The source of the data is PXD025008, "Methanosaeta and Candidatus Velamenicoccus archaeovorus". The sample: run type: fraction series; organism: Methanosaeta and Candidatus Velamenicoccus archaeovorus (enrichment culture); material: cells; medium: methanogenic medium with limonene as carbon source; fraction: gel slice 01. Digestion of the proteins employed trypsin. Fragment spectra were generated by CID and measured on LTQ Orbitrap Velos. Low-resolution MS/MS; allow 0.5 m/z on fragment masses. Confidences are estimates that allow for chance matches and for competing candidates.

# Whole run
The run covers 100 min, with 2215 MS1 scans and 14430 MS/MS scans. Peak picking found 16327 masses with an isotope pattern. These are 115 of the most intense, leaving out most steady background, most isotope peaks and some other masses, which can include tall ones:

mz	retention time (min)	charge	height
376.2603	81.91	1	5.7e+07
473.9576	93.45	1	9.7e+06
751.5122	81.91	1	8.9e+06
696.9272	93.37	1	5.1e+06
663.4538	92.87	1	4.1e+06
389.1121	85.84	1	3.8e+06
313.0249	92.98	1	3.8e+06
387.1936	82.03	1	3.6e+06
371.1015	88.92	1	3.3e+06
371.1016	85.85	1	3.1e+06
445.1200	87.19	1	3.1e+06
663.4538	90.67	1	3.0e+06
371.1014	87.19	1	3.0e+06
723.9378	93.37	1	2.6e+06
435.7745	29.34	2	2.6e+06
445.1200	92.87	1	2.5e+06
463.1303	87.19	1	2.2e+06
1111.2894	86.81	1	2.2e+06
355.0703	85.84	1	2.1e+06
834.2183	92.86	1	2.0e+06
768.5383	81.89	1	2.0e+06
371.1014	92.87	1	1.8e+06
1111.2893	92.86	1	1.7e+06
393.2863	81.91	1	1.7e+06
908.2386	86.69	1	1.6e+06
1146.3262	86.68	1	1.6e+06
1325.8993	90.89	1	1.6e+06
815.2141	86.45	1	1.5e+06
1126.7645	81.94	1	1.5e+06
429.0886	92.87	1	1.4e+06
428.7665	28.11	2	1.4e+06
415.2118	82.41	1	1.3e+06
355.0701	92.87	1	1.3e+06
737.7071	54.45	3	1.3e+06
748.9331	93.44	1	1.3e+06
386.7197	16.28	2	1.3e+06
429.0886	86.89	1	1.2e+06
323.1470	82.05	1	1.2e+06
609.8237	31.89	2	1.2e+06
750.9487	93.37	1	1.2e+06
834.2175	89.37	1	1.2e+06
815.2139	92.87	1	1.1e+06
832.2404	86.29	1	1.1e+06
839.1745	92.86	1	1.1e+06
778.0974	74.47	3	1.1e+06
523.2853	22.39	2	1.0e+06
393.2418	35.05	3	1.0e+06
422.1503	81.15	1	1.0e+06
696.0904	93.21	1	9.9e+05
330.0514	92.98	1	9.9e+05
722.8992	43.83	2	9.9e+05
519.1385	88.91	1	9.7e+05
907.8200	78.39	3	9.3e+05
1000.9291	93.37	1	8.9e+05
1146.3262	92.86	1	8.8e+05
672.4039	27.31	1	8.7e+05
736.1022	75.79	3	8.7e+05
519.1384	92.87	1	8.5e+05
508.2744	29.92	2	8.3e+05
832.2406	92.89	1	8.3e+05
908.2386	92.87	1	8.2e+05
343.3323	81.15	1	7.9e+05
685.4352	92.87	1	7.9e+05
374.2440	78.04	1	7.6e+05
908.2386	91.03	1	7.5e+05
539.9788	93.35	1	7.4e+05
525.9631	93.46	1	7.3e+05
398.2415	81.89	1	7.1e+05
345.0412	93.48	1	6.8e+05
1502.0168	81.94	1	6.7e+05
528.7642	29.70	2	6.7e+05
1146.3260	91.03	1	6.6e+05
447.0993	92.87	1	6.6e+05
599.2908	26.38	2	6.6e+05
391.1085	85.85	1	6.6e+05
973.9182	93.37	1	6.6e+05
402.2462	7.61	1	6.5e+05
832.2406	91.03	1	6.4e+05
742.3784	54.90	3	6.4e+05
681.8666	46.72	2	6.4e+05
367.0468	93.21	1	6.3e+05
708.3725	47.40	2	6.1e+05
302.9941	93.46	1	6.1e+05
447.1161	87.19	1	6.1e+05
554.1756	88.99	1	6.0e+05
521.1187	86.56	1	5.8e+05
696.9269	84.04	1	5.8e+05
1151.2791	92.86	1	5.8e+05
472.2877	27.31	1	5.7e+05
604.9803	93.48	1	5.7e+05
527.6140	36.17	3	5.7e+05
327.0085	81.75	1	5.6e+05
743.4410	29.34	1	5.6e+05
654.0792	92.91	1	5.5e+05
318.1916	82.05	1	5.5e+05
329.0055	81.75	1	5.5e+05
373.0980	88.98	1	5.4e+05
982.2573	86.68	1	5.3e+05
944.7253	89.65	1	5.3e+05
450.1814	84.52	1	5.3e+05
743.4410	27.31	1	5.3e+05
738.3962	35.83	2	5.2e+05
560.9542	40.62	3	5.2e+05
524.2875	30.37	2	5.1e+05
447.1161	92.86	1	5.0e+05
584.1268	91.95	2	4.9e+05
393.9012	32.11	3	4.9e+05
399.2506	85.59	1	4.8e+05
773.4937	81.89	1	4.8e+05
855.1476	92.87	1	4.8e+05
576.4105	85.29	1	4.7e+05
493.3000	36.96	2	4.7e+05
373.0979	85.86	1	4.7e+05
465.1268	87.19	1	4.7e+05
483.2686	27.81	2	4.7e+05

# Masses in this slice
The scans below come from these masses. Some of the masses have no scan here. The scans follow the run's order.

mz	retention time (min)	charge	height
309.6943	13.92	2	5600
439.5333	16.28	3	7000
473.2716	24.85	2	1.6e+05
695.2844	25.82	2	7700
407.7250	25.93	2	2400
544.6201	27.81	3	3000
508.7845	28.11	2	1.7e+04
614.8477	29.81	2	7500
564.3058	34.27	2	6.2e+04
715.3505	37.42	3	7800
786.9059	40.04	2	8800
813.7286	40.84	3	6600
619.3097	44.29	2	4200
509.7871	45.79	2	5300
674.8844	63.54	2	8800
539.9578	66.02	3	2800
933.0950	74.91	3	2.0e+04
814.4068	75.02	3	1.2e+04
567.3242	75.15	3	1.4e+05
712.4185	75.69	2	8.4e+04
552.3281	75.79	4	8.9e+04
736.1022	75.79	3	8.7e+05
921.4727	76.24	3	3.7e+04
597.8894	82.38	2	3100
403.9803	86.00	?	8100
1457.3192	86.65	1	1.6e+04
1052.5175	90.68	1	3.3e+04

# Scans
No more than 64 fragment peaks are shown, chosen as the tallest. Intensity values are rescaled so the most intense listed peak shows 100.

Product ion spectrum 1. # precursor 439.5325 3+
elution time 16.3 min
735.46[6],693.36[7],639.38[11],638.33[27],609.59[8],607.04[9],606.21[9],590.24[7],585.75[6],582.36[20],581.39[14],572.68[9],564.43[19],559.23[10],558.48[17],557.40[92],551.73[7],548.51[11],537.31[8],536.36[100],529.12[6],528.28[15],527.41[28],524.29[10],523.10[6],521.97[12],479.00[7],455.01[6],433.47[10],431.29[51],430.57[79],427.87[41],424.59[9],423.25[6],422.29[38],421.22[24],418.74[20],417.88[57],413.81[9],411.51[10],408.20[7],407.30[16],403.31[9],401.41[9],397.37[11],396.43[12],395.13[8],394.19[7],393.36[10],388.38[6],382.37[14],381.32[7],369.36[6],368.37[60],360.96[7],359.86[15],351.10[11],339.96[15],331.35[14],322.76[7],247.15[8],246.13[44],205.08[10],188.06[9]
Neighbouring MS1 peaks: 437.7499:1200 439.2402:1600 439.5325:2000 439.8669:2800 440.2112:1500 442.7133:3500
Call: DGQHSGPGGYDVK - very strong, 99%
Assignments:
mz,ion
246.13,y2
331.35,b7-18^2+
368.37,y7^2+
421.22,b4-17
479.00,b10^2+
524.29,y4
527.41,b11-18^2+
536.36,b11^2+
572.68,y11^2+
581.39,y5
582.36,b6
585.75,b12^2+
638.33,y6
639.38,y6 iso1
735.46,y7

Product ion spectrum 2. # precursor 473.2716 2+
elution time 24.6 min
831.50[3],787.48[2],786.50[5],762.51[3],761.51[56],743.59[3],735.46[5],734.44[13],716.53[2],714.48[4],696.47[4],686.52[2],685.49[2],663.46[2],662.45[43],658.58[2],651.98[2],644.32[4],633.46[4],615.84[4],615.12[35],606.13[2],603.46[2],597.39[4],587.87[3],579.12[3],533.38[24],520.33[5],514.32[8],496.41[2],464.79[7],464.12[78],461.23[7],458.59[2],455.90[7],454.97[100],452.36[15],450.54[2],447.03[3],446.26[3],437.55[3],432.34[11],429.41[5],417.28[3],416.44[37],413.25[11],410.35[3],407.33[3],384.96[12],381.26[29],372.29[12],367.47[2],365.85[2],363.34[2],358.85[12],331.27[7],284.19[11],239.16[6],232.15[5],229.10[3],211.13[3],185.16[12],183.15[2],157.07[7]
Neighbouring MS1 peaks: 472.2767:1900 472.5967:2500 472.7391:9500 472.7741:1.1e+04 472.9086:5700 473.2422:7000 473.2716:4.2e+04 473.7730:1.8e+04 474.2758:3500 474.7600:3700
Call: ALVETTVGR - very strong, 99%
Assignments:
mz,ion
185.16,b2
232.15,y2
284.19,b3
331.27,y3
372.29,y7-18^2+
381.26,y7^2+
413.25,b4
432.34,y4
464.12,prec-18^2+
496.41,b5-18
514.32,b5
533.38,y5
597.39,b6-18
644.32,y6-18
662.45,y6
663.46,y6 iso1
696.47,b7-18
714.48,b7
761.51,y7
762.51,y7 iso1

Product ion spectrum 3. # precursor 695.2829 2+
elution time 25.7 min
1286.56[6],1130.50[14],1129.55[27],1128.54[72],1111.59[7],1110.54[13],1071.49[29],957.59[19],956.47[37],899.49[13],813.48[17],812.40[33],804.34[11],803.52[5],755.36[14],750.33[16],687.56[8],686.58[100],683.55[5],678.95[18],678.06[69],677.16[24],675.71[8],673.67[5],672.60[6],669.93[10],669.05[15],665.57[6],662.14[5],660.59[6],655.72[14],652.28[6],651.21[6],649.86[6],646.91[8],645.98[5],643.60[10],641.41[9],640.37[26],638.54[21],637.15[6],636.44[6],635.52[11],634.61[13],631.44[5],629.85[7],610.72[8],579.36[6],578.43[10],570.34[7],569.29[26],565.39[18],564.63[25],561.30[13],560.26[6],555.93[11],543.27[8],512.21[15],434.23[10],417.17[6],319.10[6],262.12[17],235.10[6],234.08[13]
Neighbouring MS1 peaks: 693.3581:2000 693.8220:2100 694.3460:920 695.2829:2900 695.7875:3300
Call: NFGDGSGDAGSYSR - strong, 90%
Assignments:
mz,ion
234.08,a2
262.12,y2 or b2
319.10,b3
417.17,b4-17
434.23,b4
512.21,y4
555.93,y12-18^2+
560.26,b6-18
561.30,b6-17
569.29,y5
570.34,y5 iso1
638.54,y13^2+
640.37,y6
641.41,y6 iso1
686.58,prec-18^2+
750.33,b8
755.36,y7
804.34,b9-17
812.40,y8
813.48,y8 iso1
899.49,y9
956.47,y10
957.59,y10 iso1
1071.49,y11
1110.54,y12-18 or b12-18
1128.54,y12
1129.55,y12 iso1

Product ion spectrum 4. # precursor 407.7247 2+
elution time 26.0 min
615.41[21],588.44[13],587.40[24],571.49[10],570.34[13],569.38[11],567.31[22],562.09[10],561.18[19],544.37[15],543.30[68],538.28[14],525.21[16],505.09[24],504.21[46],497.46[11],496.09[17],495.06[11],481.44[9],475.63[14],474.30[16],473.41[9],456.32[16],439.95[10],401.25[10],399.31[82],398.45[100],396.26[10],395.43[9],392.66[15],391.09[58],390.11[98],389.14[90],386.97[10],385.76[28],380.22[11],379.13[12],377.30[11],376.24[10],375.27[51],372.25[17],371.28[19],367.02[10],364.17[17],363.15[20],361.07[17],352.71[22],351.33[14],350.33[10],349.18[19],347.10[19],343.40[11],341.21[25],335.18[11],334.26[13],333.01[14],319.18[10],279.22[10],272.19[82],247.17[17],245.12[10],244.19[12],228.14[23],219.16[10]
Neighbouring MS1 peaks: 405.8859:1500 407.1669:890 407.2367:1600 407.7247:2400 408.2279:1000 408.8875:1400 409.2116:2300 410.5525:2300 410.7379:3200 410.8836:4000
Call: LNLSDPR - moderate, 80%
Assignments:
mz,ion
228.14,b2
272.19,y2
341.21,b3
398.45,prec-18^2+
474.30,y4
543.30,b5
544.37,b5 iso1
587.40,y5

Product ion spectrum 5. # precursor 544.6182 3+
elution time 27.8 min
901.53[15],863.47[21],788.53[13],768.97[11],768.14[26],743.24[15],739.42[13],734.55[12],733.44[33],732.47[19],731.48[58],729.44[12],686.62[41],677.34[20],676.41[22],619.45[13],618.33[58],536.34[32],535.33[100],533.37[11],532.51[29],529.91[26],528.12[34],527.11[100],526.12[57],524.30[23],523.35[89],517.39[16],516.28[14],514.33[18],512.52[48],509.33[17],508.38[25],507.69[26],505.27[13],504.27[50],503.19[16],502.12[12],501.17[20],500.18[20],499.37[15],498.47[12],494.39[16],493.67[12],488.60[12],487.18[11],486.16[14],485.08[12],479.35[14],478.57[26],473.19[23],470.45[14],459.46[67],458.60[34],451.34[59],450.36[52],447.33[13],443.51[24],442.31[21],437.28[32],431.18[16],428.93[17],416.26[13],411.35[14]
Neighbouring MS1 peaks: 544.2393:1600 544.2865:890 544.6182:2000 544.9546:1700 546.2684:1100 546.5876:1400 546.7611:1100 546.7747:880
Call: PYKDTAGPAINPM[Oxidation]IK - very strong, 98%
Assignments:
mz,ion
450.36,y8^2+
451.34,b9^2+
504.27,y4 or b4
512.52,y14^3+
514.33,y10^2+
618.33,y5
619.45,y5 iso1
676.41,b6
686.62,y13^2+
731.48,y6
732.47,y6 iso1
733.44,b7
734.55,b7 iso1
768.14,y14^2+
901.53,b9

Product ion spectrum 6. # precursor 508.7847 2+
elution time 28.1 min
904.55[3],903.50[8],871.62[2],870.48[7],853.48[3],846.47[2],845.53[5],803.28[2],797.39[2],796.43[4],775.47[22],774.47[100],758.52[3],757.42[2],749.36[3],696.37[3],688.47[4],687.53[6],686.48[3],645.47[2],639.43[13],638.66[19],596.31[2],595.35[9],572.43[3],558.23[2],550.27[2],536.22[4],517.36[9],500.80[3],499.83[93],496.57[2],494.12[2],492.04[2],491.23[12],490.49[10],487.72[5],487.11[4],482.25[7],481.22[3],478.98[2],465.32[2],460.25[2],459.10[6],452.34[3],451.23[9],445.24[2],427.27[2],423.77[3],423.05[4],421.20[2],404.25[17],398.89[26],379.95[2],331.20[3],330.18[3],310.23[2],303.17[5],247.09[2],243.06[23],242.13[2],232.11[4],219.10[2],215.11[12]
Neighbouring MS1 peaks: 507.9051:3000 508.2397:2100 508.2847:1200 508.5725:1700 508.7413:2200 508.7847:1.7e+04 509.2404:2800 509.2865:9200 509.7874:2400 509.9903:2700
Call: IESDIQAIK - very strong, 99%
Assignments:
mz,ion
215.11,a2
243.06,b2
330.18,b3
331.20,y3
427.27,b4-18
445.24,b4
499.83,prec-18^2+
558.23,b5
572.43,y5
686.48,b6
687.53,y6
774.47,y7
775.47,y7 iso1
853.48,b8-17
870.48,b8
871.62,b8 iso1
903.50,y8
904.55,y8 iso1

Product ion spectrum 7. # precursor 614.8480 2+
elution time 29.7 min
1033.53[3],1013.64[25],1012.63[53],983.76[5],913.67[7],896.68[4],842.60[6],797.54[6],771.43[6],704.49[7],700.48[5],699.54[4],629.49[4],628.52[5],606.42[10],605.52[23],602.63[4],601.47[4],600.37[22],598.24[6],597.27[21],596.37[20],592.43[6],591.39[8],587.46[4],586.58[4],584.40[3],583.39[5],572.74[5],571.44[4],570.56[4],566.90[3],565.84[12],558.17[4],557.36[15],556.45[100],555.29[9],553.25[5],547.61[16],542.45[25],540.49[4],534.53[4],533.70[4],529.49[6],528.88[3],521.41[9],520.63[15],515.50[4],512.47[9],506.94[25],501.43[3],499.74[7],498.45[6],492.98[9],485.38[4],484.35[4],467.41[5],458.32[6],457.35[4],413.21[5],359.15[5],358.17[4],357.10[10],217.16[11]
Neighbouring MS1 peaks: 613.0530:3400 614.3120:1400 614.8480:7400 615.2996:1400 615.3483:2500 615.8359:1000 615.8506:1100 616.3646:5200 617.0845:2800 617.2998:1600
Call: SKIEAAGGQAVVV - very strong, 99%
Assignments:
mz,ion
217.16,y2
458.32,b4
501.43,a5
506.94,b11^2+
512.47,b5-17
515.50,y5
529.49,b5
555.29,y6-17
556.45,b12^2+
571.44,y12^2+
583.39,b6-17
600.37,b6
601.47,b6 iso1
700.48,y8
771.43,y9
842.60,b9
913.67,b10
1012.63,b11
1013.64,y11

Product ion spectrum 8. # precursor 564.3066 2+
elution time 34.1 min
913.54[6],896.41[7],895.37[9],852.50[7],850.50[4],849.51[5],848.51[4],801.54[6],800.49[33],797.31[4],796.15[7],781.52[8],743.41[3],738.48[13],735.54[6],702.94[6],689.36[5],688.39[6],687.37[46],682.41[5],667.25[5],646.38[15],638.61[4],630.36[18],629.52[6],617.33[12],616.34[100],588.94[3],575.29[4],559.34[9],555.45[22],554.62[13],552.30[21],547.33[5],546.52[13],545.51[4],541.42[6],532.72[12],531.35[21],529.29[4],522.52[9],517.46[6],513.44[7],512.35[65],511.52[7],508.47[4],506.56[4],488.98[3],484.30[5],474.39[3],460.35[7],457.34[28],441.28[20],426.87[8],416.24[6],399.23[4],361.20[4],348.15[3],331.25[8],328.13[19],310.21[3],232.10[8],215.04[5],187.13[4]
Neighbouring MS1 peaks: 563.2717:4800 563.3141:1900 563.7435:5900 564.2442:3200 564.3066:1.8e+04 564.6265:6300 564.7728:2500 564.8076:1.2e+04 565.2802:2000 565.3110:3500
Call: DVILAGPTGER - very strong, 99%
Assignments:
mz,ion
187.13,a2
215.04,b2
310.21,b3-18
328.13,b3
361.20,y3
441.28,b4
457.34,y9^2+
484.30,a5
512.35,b5
513.44,b5 iso1
555.45,prec-18^2+
559.34,y5
616.34,y6
617.33,y6 iso1
687.37,y7
688.39,y7 iso1
800.49,y8
801.54,y8 iso1
913.54,y9

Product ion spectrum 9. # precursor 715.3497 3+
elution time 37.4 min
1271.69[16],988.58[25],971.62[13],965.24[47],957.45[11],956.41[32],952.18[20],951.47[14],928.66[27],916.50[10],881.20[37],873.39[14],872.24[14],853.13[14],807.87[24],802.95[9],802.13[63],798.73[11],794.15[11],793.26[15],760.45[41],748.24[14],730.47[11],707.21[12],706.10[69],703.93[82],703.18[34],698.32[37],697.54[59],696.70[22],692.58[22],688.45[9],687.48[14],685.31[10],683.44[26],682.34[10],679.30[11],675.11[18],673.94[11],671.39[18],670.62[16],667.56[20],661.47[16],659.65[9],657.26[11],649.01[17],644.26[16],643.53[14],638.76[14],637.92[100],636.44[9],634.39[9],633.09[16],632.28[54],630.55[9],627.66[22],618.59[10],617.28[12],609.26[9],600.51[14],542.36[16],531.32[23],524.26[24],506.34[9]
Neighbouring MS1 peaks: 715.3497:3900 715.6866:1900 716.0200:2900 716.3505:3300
Call: GSAPAGTPVM[Oxidation]ASIDIQTNQNR - very strong, 99%
Assignments:
mz,ion
524.26,b7-18
531.32,y4
542.36,b7
630.55,y11^2+
632.28,y5
633.09,y5 iso1
636.44,b14^2+
703.93,y12^2+
760.45,y6
802.13,y14^2+
881.20,y16^2+
916.50,y17^2+
928.66,b19^2+
956.41,b11
957.45,b11 iso1
965.24,y18^2+
988.58,y8
1271.69,b14

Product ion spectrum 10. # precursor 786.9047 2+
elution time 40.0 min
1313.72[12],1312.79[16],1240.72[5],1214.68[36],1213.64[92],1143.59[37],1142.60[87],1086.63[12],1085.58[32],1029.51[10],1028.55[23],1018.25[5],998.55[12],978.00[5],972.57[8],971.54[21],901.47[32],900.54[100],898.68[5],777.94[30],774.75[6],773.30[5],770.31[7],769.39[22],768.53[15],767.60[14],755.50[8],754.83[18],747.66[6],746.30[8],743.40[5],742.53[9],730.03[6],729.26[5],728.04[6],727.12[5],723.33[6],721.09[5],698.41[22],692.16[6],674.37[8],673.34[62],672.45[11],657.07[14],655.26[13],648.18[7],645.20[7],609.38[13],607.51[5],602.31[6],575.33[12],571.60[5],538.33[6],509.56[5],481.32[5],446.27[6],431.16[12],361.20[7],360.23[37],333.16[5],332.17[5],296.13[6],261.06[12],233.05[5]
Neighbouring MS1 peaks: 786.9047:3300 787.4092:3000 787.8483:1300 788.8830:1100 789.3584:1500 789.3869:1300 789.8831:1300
Call: M[Oxidation]LVAGGGAPEVELASR - very strong, 99%
Assignments:
mz,ion
233.05,a2
261.06,b2
332.17,a3
333.16,y3
360.23,b3
361.20,b3 iso1
431.16,b4
446.27,y4
575.33,y5
602.31,b7
607.51,y13^2+
655.26,b8-18
657.07,y14^2+
673.34,b8
674.37,y6
777.94,prec-18^2+
900.54,y8
901.47,y8 iso1
971.54,y9
972.57,y9 iso1
998.55,b11
1028.55,y10
1029.51,y10 iso1
1085.58,y11
1086.63,y11 iso1
1142.60,y12
1143.59,y12 iso1
1213.64,y13
1214.68,y13 iso1
1240.72,b13
1312.79,y14
1313.72,y14 iso1

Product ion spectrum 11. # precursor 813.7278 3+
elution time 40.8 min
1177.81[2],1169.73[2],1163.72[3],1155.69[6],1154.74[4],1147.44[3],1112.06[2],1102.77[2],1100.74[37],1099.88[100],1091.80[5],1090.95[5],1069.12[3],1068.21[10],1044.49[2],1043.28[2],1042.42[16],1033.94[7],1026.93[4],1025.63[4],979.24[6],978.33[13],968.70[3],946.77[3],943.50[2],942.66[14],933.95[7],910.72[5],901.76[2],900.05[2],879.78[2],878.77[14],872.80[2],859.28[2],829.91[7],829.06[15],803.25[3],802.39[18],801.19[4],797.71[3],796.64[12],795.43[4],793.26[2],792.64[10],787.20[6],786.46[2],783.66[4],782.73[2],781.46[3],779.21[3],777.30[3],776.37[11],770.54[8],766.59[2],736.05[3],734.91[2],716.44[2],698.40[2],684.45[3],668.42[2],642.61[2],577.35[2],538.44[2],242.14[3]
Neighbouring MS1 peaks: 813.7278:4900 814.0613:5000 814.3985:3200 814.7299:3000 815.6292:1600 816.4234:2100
Call: IQDQAQVGGM[Oxidation]LEKDELYDTAAK - very strong, 99%
Assignments:
mz,ion
242.14,b2
668.42,y6
684.45,b6
698.40,y12^2+
776.37,y21^3+
781.46,y7
829.06,y15^2+
878.77,y16^2+
942.66,y17^2+
978.33,y18^2+
1042.42,y19^2+
1099.88,y20^2+
1163.72,y21^2+

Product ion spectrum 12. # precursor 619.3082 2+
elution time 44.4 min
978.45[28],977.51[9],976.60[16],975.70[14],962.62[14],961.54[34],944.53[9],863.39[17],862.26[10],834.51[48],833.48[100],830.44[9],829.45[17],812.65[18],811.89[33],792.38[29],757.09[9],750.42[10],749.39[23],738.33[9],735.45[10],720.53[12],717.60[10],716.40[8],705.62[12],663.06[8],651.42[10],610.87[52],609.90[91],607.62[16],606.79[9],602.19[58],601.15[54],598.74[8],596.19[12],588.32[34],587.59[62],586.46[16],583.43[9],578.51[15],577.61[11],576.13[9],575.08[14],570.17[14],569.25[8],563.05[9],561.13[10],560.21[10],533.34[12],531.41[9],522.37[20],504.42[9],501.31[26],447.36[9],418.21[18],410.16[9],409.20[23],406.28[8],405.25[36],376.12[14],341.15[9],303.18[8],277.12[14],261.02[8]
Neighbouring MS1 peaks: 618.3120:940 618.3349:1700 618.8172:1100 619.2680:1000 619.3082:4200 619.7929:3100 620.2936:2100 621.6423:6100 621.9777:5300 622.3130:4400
Call: M[Oxidation]EQPTLLFDK - strong, 95%
Assignments:
mz,ion
277.12,b2
405.25,b3
406.28,b3 iso1
409.20,y3
522.37,y4
716.40,b6
829.45,b7
830.44,b7 iso1
833.48,y7
834.51,y7 iso1
944.53,y8-17
961.54,y8
962.62,y8 iso1
976.60,b8
977.51,b8 iso1

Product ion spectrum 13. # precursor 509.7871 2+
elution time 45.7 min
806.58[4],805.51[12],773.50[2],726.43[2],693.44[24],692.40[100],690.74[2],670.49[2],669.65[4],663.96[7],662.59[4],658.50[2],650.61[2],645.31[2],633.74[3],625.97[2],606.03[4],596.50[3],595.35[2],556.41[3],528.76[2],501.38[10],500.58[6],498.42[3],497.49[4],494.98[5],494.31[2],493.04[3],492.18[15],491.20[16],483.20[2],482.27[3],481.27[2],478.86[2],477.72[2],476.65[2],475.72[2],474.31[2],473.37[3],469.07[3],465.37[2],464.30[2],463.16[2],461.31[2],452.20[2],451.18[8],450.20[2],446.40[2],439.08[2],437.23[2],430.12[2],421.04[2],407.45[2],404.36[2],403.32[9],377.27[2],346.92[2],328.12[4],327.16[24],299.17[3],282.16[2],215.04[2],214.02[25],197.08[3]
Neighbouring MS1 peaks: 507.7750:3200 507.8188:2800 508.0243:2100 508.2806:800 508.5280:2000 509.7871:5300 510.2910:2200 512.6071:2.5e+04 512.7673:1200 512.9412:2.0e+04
Call: VNIPSFSVR - strong, 95%
Assignments:
mz,ion
197.08,b2-17
214.02,b2
299.17,a3
327.16,b3
403.32,y7^2+
491.20,y4-17
494.31,b5-17
595.35,y5
692.40,y6
693.44,y6 iso1
805.51,y7
806.58,y7 iso1

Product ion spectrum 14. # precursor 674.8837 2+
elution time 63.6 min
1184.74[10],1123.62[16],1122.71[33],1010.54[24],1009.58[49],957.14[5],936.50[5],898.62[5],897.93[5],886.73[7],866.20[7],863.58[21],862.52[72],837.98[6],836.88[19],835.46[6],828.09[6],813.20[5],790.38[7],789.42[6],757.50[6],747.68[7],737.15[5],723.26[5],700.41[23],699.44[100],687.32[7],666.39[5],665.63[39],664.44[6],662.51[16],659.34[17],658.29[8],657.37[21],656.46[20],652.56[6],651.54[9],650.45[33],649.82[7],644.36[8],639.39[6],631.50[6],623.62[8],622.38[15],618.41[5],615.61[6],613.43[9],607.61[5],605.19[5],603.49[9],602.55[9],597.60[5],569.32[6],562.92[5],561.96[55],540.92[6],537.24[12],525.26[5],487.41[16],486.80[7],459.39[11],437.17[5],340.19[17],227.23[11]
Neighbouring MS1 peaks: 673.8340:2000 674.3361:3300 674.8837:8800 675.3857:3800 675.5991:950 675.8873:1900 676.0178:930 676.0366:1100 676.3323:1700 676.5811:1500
Call: LILFYPQEIGR - very strong, 99%
Assignments:
mz,ion
227.23,b2
340.19,b3
459.39,a4
487.41,b4
561.96,y9^2+
602.55,y5
618.41,y10^2+
650.45,b5
651.54,b5 iso1
665.63,prec-18^2+
699.44,y6
700.41,y6 iso1
862.52,y7
863.58,y7 iso1
1009.58,y8
1010.54,y8 iso1
1122.71,y9
1123.62,y9 iso1

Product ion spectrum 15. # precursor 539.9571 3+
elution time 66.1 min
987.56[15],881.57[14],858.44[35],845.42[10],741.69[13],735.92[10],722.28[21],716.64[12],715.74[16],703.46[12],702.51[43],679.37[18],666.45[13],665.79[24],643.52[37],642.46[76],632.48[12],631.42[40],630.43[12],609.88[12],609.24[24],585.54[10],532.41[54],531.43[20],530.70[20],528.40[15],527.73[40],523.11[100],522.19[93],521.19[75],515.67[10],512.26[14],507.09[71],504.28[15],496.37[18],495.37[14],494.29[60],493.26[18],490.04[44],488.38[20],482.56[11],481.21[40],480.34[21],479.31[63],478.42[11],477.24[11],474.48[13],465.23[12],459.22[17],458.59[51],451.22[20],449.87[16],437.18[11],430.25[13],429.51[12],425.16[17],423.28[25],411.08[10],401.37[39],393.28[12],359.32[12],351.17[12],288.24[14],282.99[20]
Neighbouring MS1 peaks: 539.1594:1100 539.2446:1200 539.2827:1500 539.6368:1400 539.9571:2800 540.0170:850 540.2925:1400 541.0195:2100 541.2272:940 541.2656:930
Call: SQAISSAAEAAVMILR - very strong, 99%
Assignments:
mz,ion
288.24,y2
401.37,y3
423.28,b9^2+
458.59,b10^2+
494.29,b11^2+
523.11,y10^2+
532.41,y4
631.42,y5
632.48,y5 iso1
702.51,y6
703.46,y6 iso1
845.42,b9
987.56,b11

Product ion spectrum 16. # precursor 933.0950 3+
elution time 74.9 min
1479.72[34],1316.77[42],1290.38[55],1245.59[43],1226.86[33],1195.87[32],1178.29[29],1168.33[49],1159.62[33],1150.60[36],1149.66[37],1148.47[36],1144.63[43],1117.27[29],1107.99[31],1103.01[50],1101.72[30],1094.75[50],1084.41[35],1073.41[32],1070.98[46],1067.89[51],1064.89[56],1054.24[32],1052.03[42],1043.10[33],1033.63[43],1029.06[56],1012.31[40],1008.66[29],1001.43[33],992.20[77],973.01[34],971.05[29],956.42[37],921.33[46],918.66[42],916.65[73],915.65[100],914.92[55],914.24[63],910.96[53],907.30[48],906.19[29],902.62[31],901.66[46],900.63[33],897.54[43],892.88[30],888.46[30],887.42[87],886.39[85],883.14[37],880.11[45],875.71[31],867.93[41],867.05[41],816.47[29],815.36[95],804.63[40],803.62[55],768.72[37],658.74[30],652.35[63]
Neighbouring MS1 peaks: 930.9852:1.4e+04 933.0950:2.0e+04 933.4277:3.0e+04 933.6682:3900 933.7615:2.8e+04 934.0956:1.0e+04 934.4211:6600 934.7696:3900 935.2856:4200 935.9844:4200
Call: ESIVM[Oxidation]DPTTAALAYGLDFAYSNM[Oxidation]ER - strong, 90%
Assignments:
mz,ion
652.35,y5
815.36,y6
816.47,y6 iso1
883.14,b17^2+
886.39,y7
956.42,b18^2+
992.20,b19^2+
1033.63,y8
1054.24,y19^2+
1117.27,b21^2+
1148.47,y9
1245.59,b12
1316.77,b13
1479.72,b14

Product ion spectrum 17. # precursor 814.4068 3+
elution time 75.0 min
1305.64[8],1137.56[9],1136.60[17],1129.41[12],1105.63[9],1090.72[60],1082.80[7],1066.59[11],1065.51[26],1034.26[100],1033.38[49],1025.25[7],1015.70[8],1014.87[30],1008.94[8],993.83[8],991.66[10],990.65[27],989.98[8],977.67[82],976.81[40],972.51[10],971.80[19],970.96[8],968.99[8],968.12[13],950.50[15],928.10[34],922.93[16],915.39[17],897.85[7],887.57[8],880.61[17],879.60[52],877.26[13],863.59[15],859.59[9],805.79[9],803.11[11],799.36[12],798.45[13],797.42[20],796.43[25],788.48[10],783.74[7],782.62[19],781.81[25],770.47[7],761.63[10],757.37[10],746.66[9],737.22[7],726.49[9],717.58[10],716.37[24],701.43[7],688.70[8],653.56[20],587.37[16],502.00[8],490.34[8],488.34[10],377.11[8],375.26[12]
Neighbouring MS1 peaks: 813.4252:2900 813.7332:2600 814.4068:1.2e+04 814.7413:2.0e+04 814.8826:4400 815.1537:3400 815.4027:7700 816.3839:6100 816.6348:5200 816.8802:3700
Call: GYGVIGTSAAIDEAADAYEVLLDK - very strong, 99%
Assignments:
mz,ion
375.26,y3
377.11,b4
488.34,y4
490.34,b5
587.37,y5
653.56,b14^2+
716.37,y6
726.49,y13^2+
737.22,b16-18^2+
746.66,b16^2+
781.81,b17^2+
788.48,b9-18
863.59,b18^2+
879.60,y7
880.61,y7 iso1
897.85,y17^2+
928.10,b19^2+
950.50,y8
972.51,b11-18
976.81,y19^2+
977.67,b20^2+
990.65,b11
991.66,b11 iso1
1033.38,y20^2+
1034.26,b21^2+
1065.51,y9
1066.59,y9 iso1
1082.80,y21^2+
1090.72,b22^2+
1105.63,b12
1136.60,y10
1137.56,y10 iso1
1305.64,b14

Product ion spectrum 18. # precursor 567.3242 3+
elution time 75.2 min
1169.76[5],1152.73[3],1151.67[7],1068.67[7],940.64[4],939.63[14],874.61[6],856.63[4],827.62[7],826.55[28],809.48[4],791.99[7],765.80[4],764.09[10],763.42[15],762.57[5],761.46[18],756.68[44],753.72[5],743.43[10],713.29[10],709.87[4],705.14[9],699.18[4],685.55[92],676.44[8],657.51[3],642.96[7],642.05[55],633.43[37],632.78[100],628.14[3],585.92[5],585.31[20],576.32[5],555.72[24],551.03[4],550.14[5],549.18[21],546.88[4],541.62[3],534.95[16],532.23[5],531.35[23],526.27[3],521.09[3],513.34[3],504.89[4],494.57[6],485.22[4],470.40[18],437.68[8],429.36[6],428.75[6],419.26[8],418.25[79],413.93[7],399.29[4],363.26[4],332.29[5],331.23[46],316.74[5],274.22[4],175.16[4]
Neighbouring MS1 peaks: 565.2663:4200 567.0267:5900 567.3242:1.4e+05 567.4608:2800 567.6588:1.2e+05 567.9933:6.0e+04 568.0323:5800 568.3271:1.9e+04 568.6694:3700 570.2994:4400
Call: VADINSLLIETISGVR - very strong, 99%
Assignments:
mz,ion
175.16,y1
274.22,y2
316.74,y6^2+
331.23,y3
399.29,b4
413.93,b8^2+
418.25,y4
419.26,y4 iso1
470.40,b9^2+
494.57,y9^2+
531.35,y5
532.23,y5 iso1
534.95,b10^2+
576.32,b11-18^2+
585.31,b11^2+
632.78,b12-18^2+
642.05,b12^2+
676.44,b13-18^2+
685.55,b13^2+
705.14,b14-18^2+
713.29,b7
743.43,y7-18
756.68,y14-18^2+
761.46,y7
762.57,y7 iso1
763.42,b15^2+
791.99,y15-18^2+
809.48,b8-17
826.55,b8
827.62,b8 iso1
874.61,y8
939.63,b9
940.64,b9 iso1
1068.67,b10
1151.67,b11-18
1152.73,b11-18 iso1

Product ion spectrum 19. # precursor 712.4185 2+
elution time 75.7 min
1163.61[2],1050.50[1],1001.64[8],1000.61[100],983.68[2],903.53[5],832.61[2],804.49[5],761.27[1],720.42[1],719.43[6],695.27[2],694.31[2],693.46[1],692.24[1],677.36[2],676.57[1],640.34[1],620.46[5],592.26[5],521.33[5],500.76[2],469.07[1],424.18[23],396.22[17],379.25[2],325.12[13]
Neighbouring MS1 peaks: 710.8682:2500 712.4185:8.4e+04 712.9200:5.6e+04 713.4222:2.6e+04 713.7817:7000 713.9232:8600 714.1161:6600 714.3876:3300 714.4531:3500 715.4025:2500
Call: [Gln->pyro-Glu]-QVNVPAIVVFLNK - very strong, 99%
Assignments:
mz,ion
325.12,b3
396.22,a4
424.18,b4
500.76,y9^2+
592.26,b6
620.46,y5
677.36,a7
719.43,y6
720.42,y6 iso1
804.49,b8
1000.61,y9
1001.64,y9 iso1

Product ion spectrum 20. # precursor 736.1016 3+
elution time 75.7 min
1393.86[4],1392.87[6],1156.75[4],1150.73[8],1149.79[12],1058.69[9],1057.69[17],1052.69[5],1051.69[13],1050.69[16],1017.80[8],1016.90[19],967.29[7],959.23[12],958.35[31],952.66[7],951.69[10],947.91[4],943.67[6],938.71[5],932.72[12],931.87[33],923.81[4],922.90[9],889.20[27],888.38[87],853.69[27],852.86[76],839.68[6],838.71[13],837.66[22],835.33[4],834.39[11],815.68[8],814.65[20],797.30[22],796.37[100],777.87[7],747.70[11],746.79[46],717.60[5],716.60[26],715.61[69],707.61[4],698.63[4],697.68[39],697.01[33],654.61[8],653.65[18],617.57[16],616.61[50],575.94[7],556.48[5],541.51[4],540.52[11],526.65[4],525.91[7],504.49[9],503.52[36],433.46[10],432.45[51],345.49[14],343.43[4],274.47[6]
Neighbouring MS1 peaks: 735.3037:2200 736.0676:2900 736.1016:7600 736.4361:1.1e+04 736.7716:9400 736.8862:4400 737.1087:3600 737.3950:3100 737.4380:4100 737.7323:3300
Call: ALGAQVIALNVVNEVVIASAVR - very strong, 99%
Assignments:
mz,ion
274.47,y2
345.49,y3
432.45,y4
433.46,y4 iso1
503.52,y5
504.49,y5 iso1
525.91,b11^2+
540.52,b6
541.51,b6 iso1
616.61,y6
617.57,y6 iso1
653.65,b7
654.61,b7 iso1
697.01,b14^2+
707.61,b8-17
715.61,y7
716.60,y7 iso1
746.79,b15^2+
777.87,y15^2+
796.37,b16^2+
814.65,y8
815.68,y8 iso1
834.39,y16^2+
837.66,b9
838.71,b9 iso1
852.86,b17^2+
888.38,b18^2+
922.90,b19-18^2+
931.87,b19^2+
938.71,y18-18^2+
943.67,y9
947.91,y18^2+
951.69,b10
952.66,b10 iso1
958.35,b20-18^2+
967.29,b20^2+
1016.90,b21^2+
1050.69,b11
1051.69,b11 iso1
1057.69,y10
1058.69,y10 iso1
1149.79,b12
1150.73,b12 iso1
1156.75,y11
1392.87,b14
1393.86,b14 iso1

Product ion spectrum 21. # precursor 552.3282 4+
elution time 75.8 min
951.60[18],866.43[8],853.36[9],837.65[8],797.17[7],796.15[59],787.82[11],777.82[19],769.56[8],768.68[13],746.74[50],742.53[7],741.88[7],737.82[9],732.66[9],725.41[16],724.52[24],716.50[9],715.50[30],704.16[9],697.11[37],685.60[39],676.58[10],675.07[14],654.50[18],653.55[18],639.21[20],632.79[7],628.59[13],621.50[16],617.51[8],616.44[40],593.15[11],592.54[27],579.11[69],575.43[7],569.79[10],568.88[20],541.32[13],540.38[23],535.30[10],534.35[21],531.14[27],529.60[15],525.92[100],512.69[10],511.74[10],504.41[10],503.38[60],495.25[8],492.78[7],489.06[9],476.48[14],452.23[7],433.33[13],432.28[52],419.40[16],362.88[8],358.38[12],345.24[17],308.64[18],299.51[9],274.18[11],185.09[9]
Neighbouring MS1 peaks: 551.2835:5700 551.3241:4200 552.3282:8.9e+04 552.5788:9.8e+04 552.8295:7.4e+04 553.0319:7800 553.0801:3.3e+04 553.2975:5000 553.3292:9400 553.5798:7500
Same neutral mass as scan 20, in a different charge state and at about the same time. Shared peaks include scan 20's b16^2+, y2, y3, y4, y5, y6, y7 and y15^2+.
Call: ALGAQVIALNVVNEVVIASAVR - very strong, 99%
Assignments:
mz,ion
185.09,b2
274.18,y2
345.24,y3
358.38,y7^2+
432.28,y4
433.33,y4 iso1
503.38,y5
504.41,y5 iso1
525.92,b11^2+
529.60,y10^2+
540.38,b6
575.43,b12^2+
579.11,y11^2+
616.44,y6
617.51,y6 iso1
628.59,y12^2+
653.55,b7
685.60,y13^2+
697.11,b14^2+
715.50,y7
716.50,y7 iso1
724.52,b8
741.88,y14^2+
746.74,b15^2+
777.82,y15^2+
796.15,b16^2+
837.65,b9
951.60,b10

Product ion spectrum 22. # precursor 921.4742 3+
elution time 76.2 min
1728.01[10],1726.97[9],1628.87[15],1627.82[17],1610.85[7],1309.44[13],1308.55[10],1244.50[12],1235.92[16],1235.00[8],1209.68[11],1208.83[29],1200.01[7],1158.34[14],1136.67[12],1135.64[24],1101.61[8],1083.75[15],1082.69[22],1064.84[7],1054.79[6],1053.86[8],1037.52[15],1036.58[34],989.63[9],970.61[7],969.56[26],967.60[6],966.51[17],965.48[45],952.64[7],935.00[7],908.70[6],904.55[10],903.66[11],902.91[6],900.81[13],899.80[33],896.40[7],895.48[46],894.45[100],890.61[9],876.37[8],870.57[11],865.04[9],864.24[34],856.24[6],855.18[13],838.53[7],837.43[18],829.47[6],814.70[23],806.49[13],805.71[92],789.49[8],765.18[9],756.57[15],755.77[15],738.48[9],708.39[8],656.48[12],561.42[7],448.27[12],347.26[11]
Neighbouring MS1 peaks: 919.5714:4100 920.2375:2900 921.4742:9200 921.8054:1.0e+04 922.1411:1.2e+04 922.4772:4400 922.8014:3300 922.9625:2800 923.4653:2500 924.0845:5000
Call: VTLDNIVDVITDETVVAAGEM[Oxidation]ITAEK - very strong, 99%
Assignments:
mz,ion
347.26,y3
448.27,y4
561.42,y5
656.48,b6
708.39,y6
738.48,b7-17
765.18,b14^2+
805.71,b15-18^2+
814.70,b15^2+
837.43,y7
838.53,y7 iso1
855.18,b16-18^2+
864.24,b16^2+
870.57,b8
876.37,y8-18
890.61,b17-18^2+
894.45,y8
895.48,y8 iso1
899.80,b17^2+
935.00,b18^2+
952.64,b9-17
965.48,y9
966.51,y9 iso1
969.56,b9
970.61,b9 iso1
1036.58,y10
1037.52,y10 iso1
1082.69,b10
1083.75,b10 iso1
1135.64,y11
1136.67,y11 iso1
1158.34,b22^2+
1208.83,b23^2+
1244.50,b24^2+
1308.55,b25^2+
1610.85,b15-17
1627.82,b15
1628.87,b15 iso1
1726.97,b16
1728.01,b16 iso1

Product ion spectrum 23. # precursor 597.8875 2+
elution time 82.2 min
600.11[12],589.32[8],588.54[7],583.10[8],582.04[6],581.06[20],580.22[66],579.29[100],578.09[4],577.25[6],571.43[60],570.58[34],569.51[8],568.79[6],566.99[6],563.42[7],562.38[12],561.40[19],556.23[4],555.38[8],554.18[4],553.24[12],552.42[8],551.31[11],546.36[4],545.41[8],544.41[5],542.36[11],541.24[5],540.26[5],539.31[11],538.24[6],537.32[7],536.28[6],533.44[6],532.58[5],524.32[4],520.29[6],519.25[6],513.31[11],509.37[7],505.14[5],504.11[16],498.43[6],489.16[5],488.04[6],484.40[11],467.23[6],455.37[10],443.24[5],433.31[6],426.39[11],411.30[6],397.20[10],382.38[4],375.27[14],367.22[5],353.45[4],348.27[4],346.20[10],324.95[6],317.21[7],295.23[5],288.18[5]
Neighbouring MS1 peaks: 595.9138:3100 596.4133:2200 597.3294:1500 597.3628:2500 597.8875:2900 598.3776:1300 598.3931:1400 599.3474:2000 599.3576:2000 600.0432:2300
Call: unassigned

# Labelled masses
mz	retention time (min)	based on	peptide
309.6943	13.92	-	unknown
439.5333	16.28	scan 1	DGQHSGPGGYDVK
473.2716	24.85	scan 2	ALVETTVGR
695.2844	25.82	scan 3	NFGDGSGDAGSYSR
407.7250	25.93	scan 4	LNLSDPR (uncertain)
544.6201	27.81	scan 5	PYKDTAGPAINPM[Oxidation]IK
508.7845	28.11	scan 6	IESDIQAIK
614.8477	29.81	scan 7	SKIEAAGGQAVVV
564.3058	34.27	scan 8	DVILAGPTGER
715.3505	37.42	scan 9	GSAPAGTPVM[Oxidation]ASIDIQTNQNR
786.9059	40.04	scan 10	M[Oxidation]LVAGGGAPEVELASR
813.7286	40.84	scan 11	IQDQAQVGGM[Oxidation]LEKDELYDTAAK
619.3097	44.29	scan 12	M[Oxidation]EQPTLLFDK
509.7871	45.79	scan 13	VNIPSFSVR
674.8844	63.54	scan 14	LILFYPQEIGR
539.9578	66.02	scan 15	SQAISSAAEAAVMILR
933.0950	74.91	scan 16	ESIVM[Oxidation]DPTTAALAYGLDFAYSNM[Oxidation]ER
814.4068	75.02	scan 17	GYGVIGTSAAIDEAADAYEVLLDK
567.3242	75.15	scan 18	VADINSLLIETISGVR
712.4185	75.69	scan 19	[Gln->pyro-Glu]-QVNVPAIVVFLNK
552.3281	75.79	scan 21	ALGAQVIALNVVNEVVIASAVR
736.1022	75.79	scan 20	ALGAQVIALNVVNEVVIASAVR
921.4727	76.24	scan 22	VTLDNIVDVITDETVVAAGEM[Oxidation]ITAEK
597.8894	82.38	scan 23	unknown
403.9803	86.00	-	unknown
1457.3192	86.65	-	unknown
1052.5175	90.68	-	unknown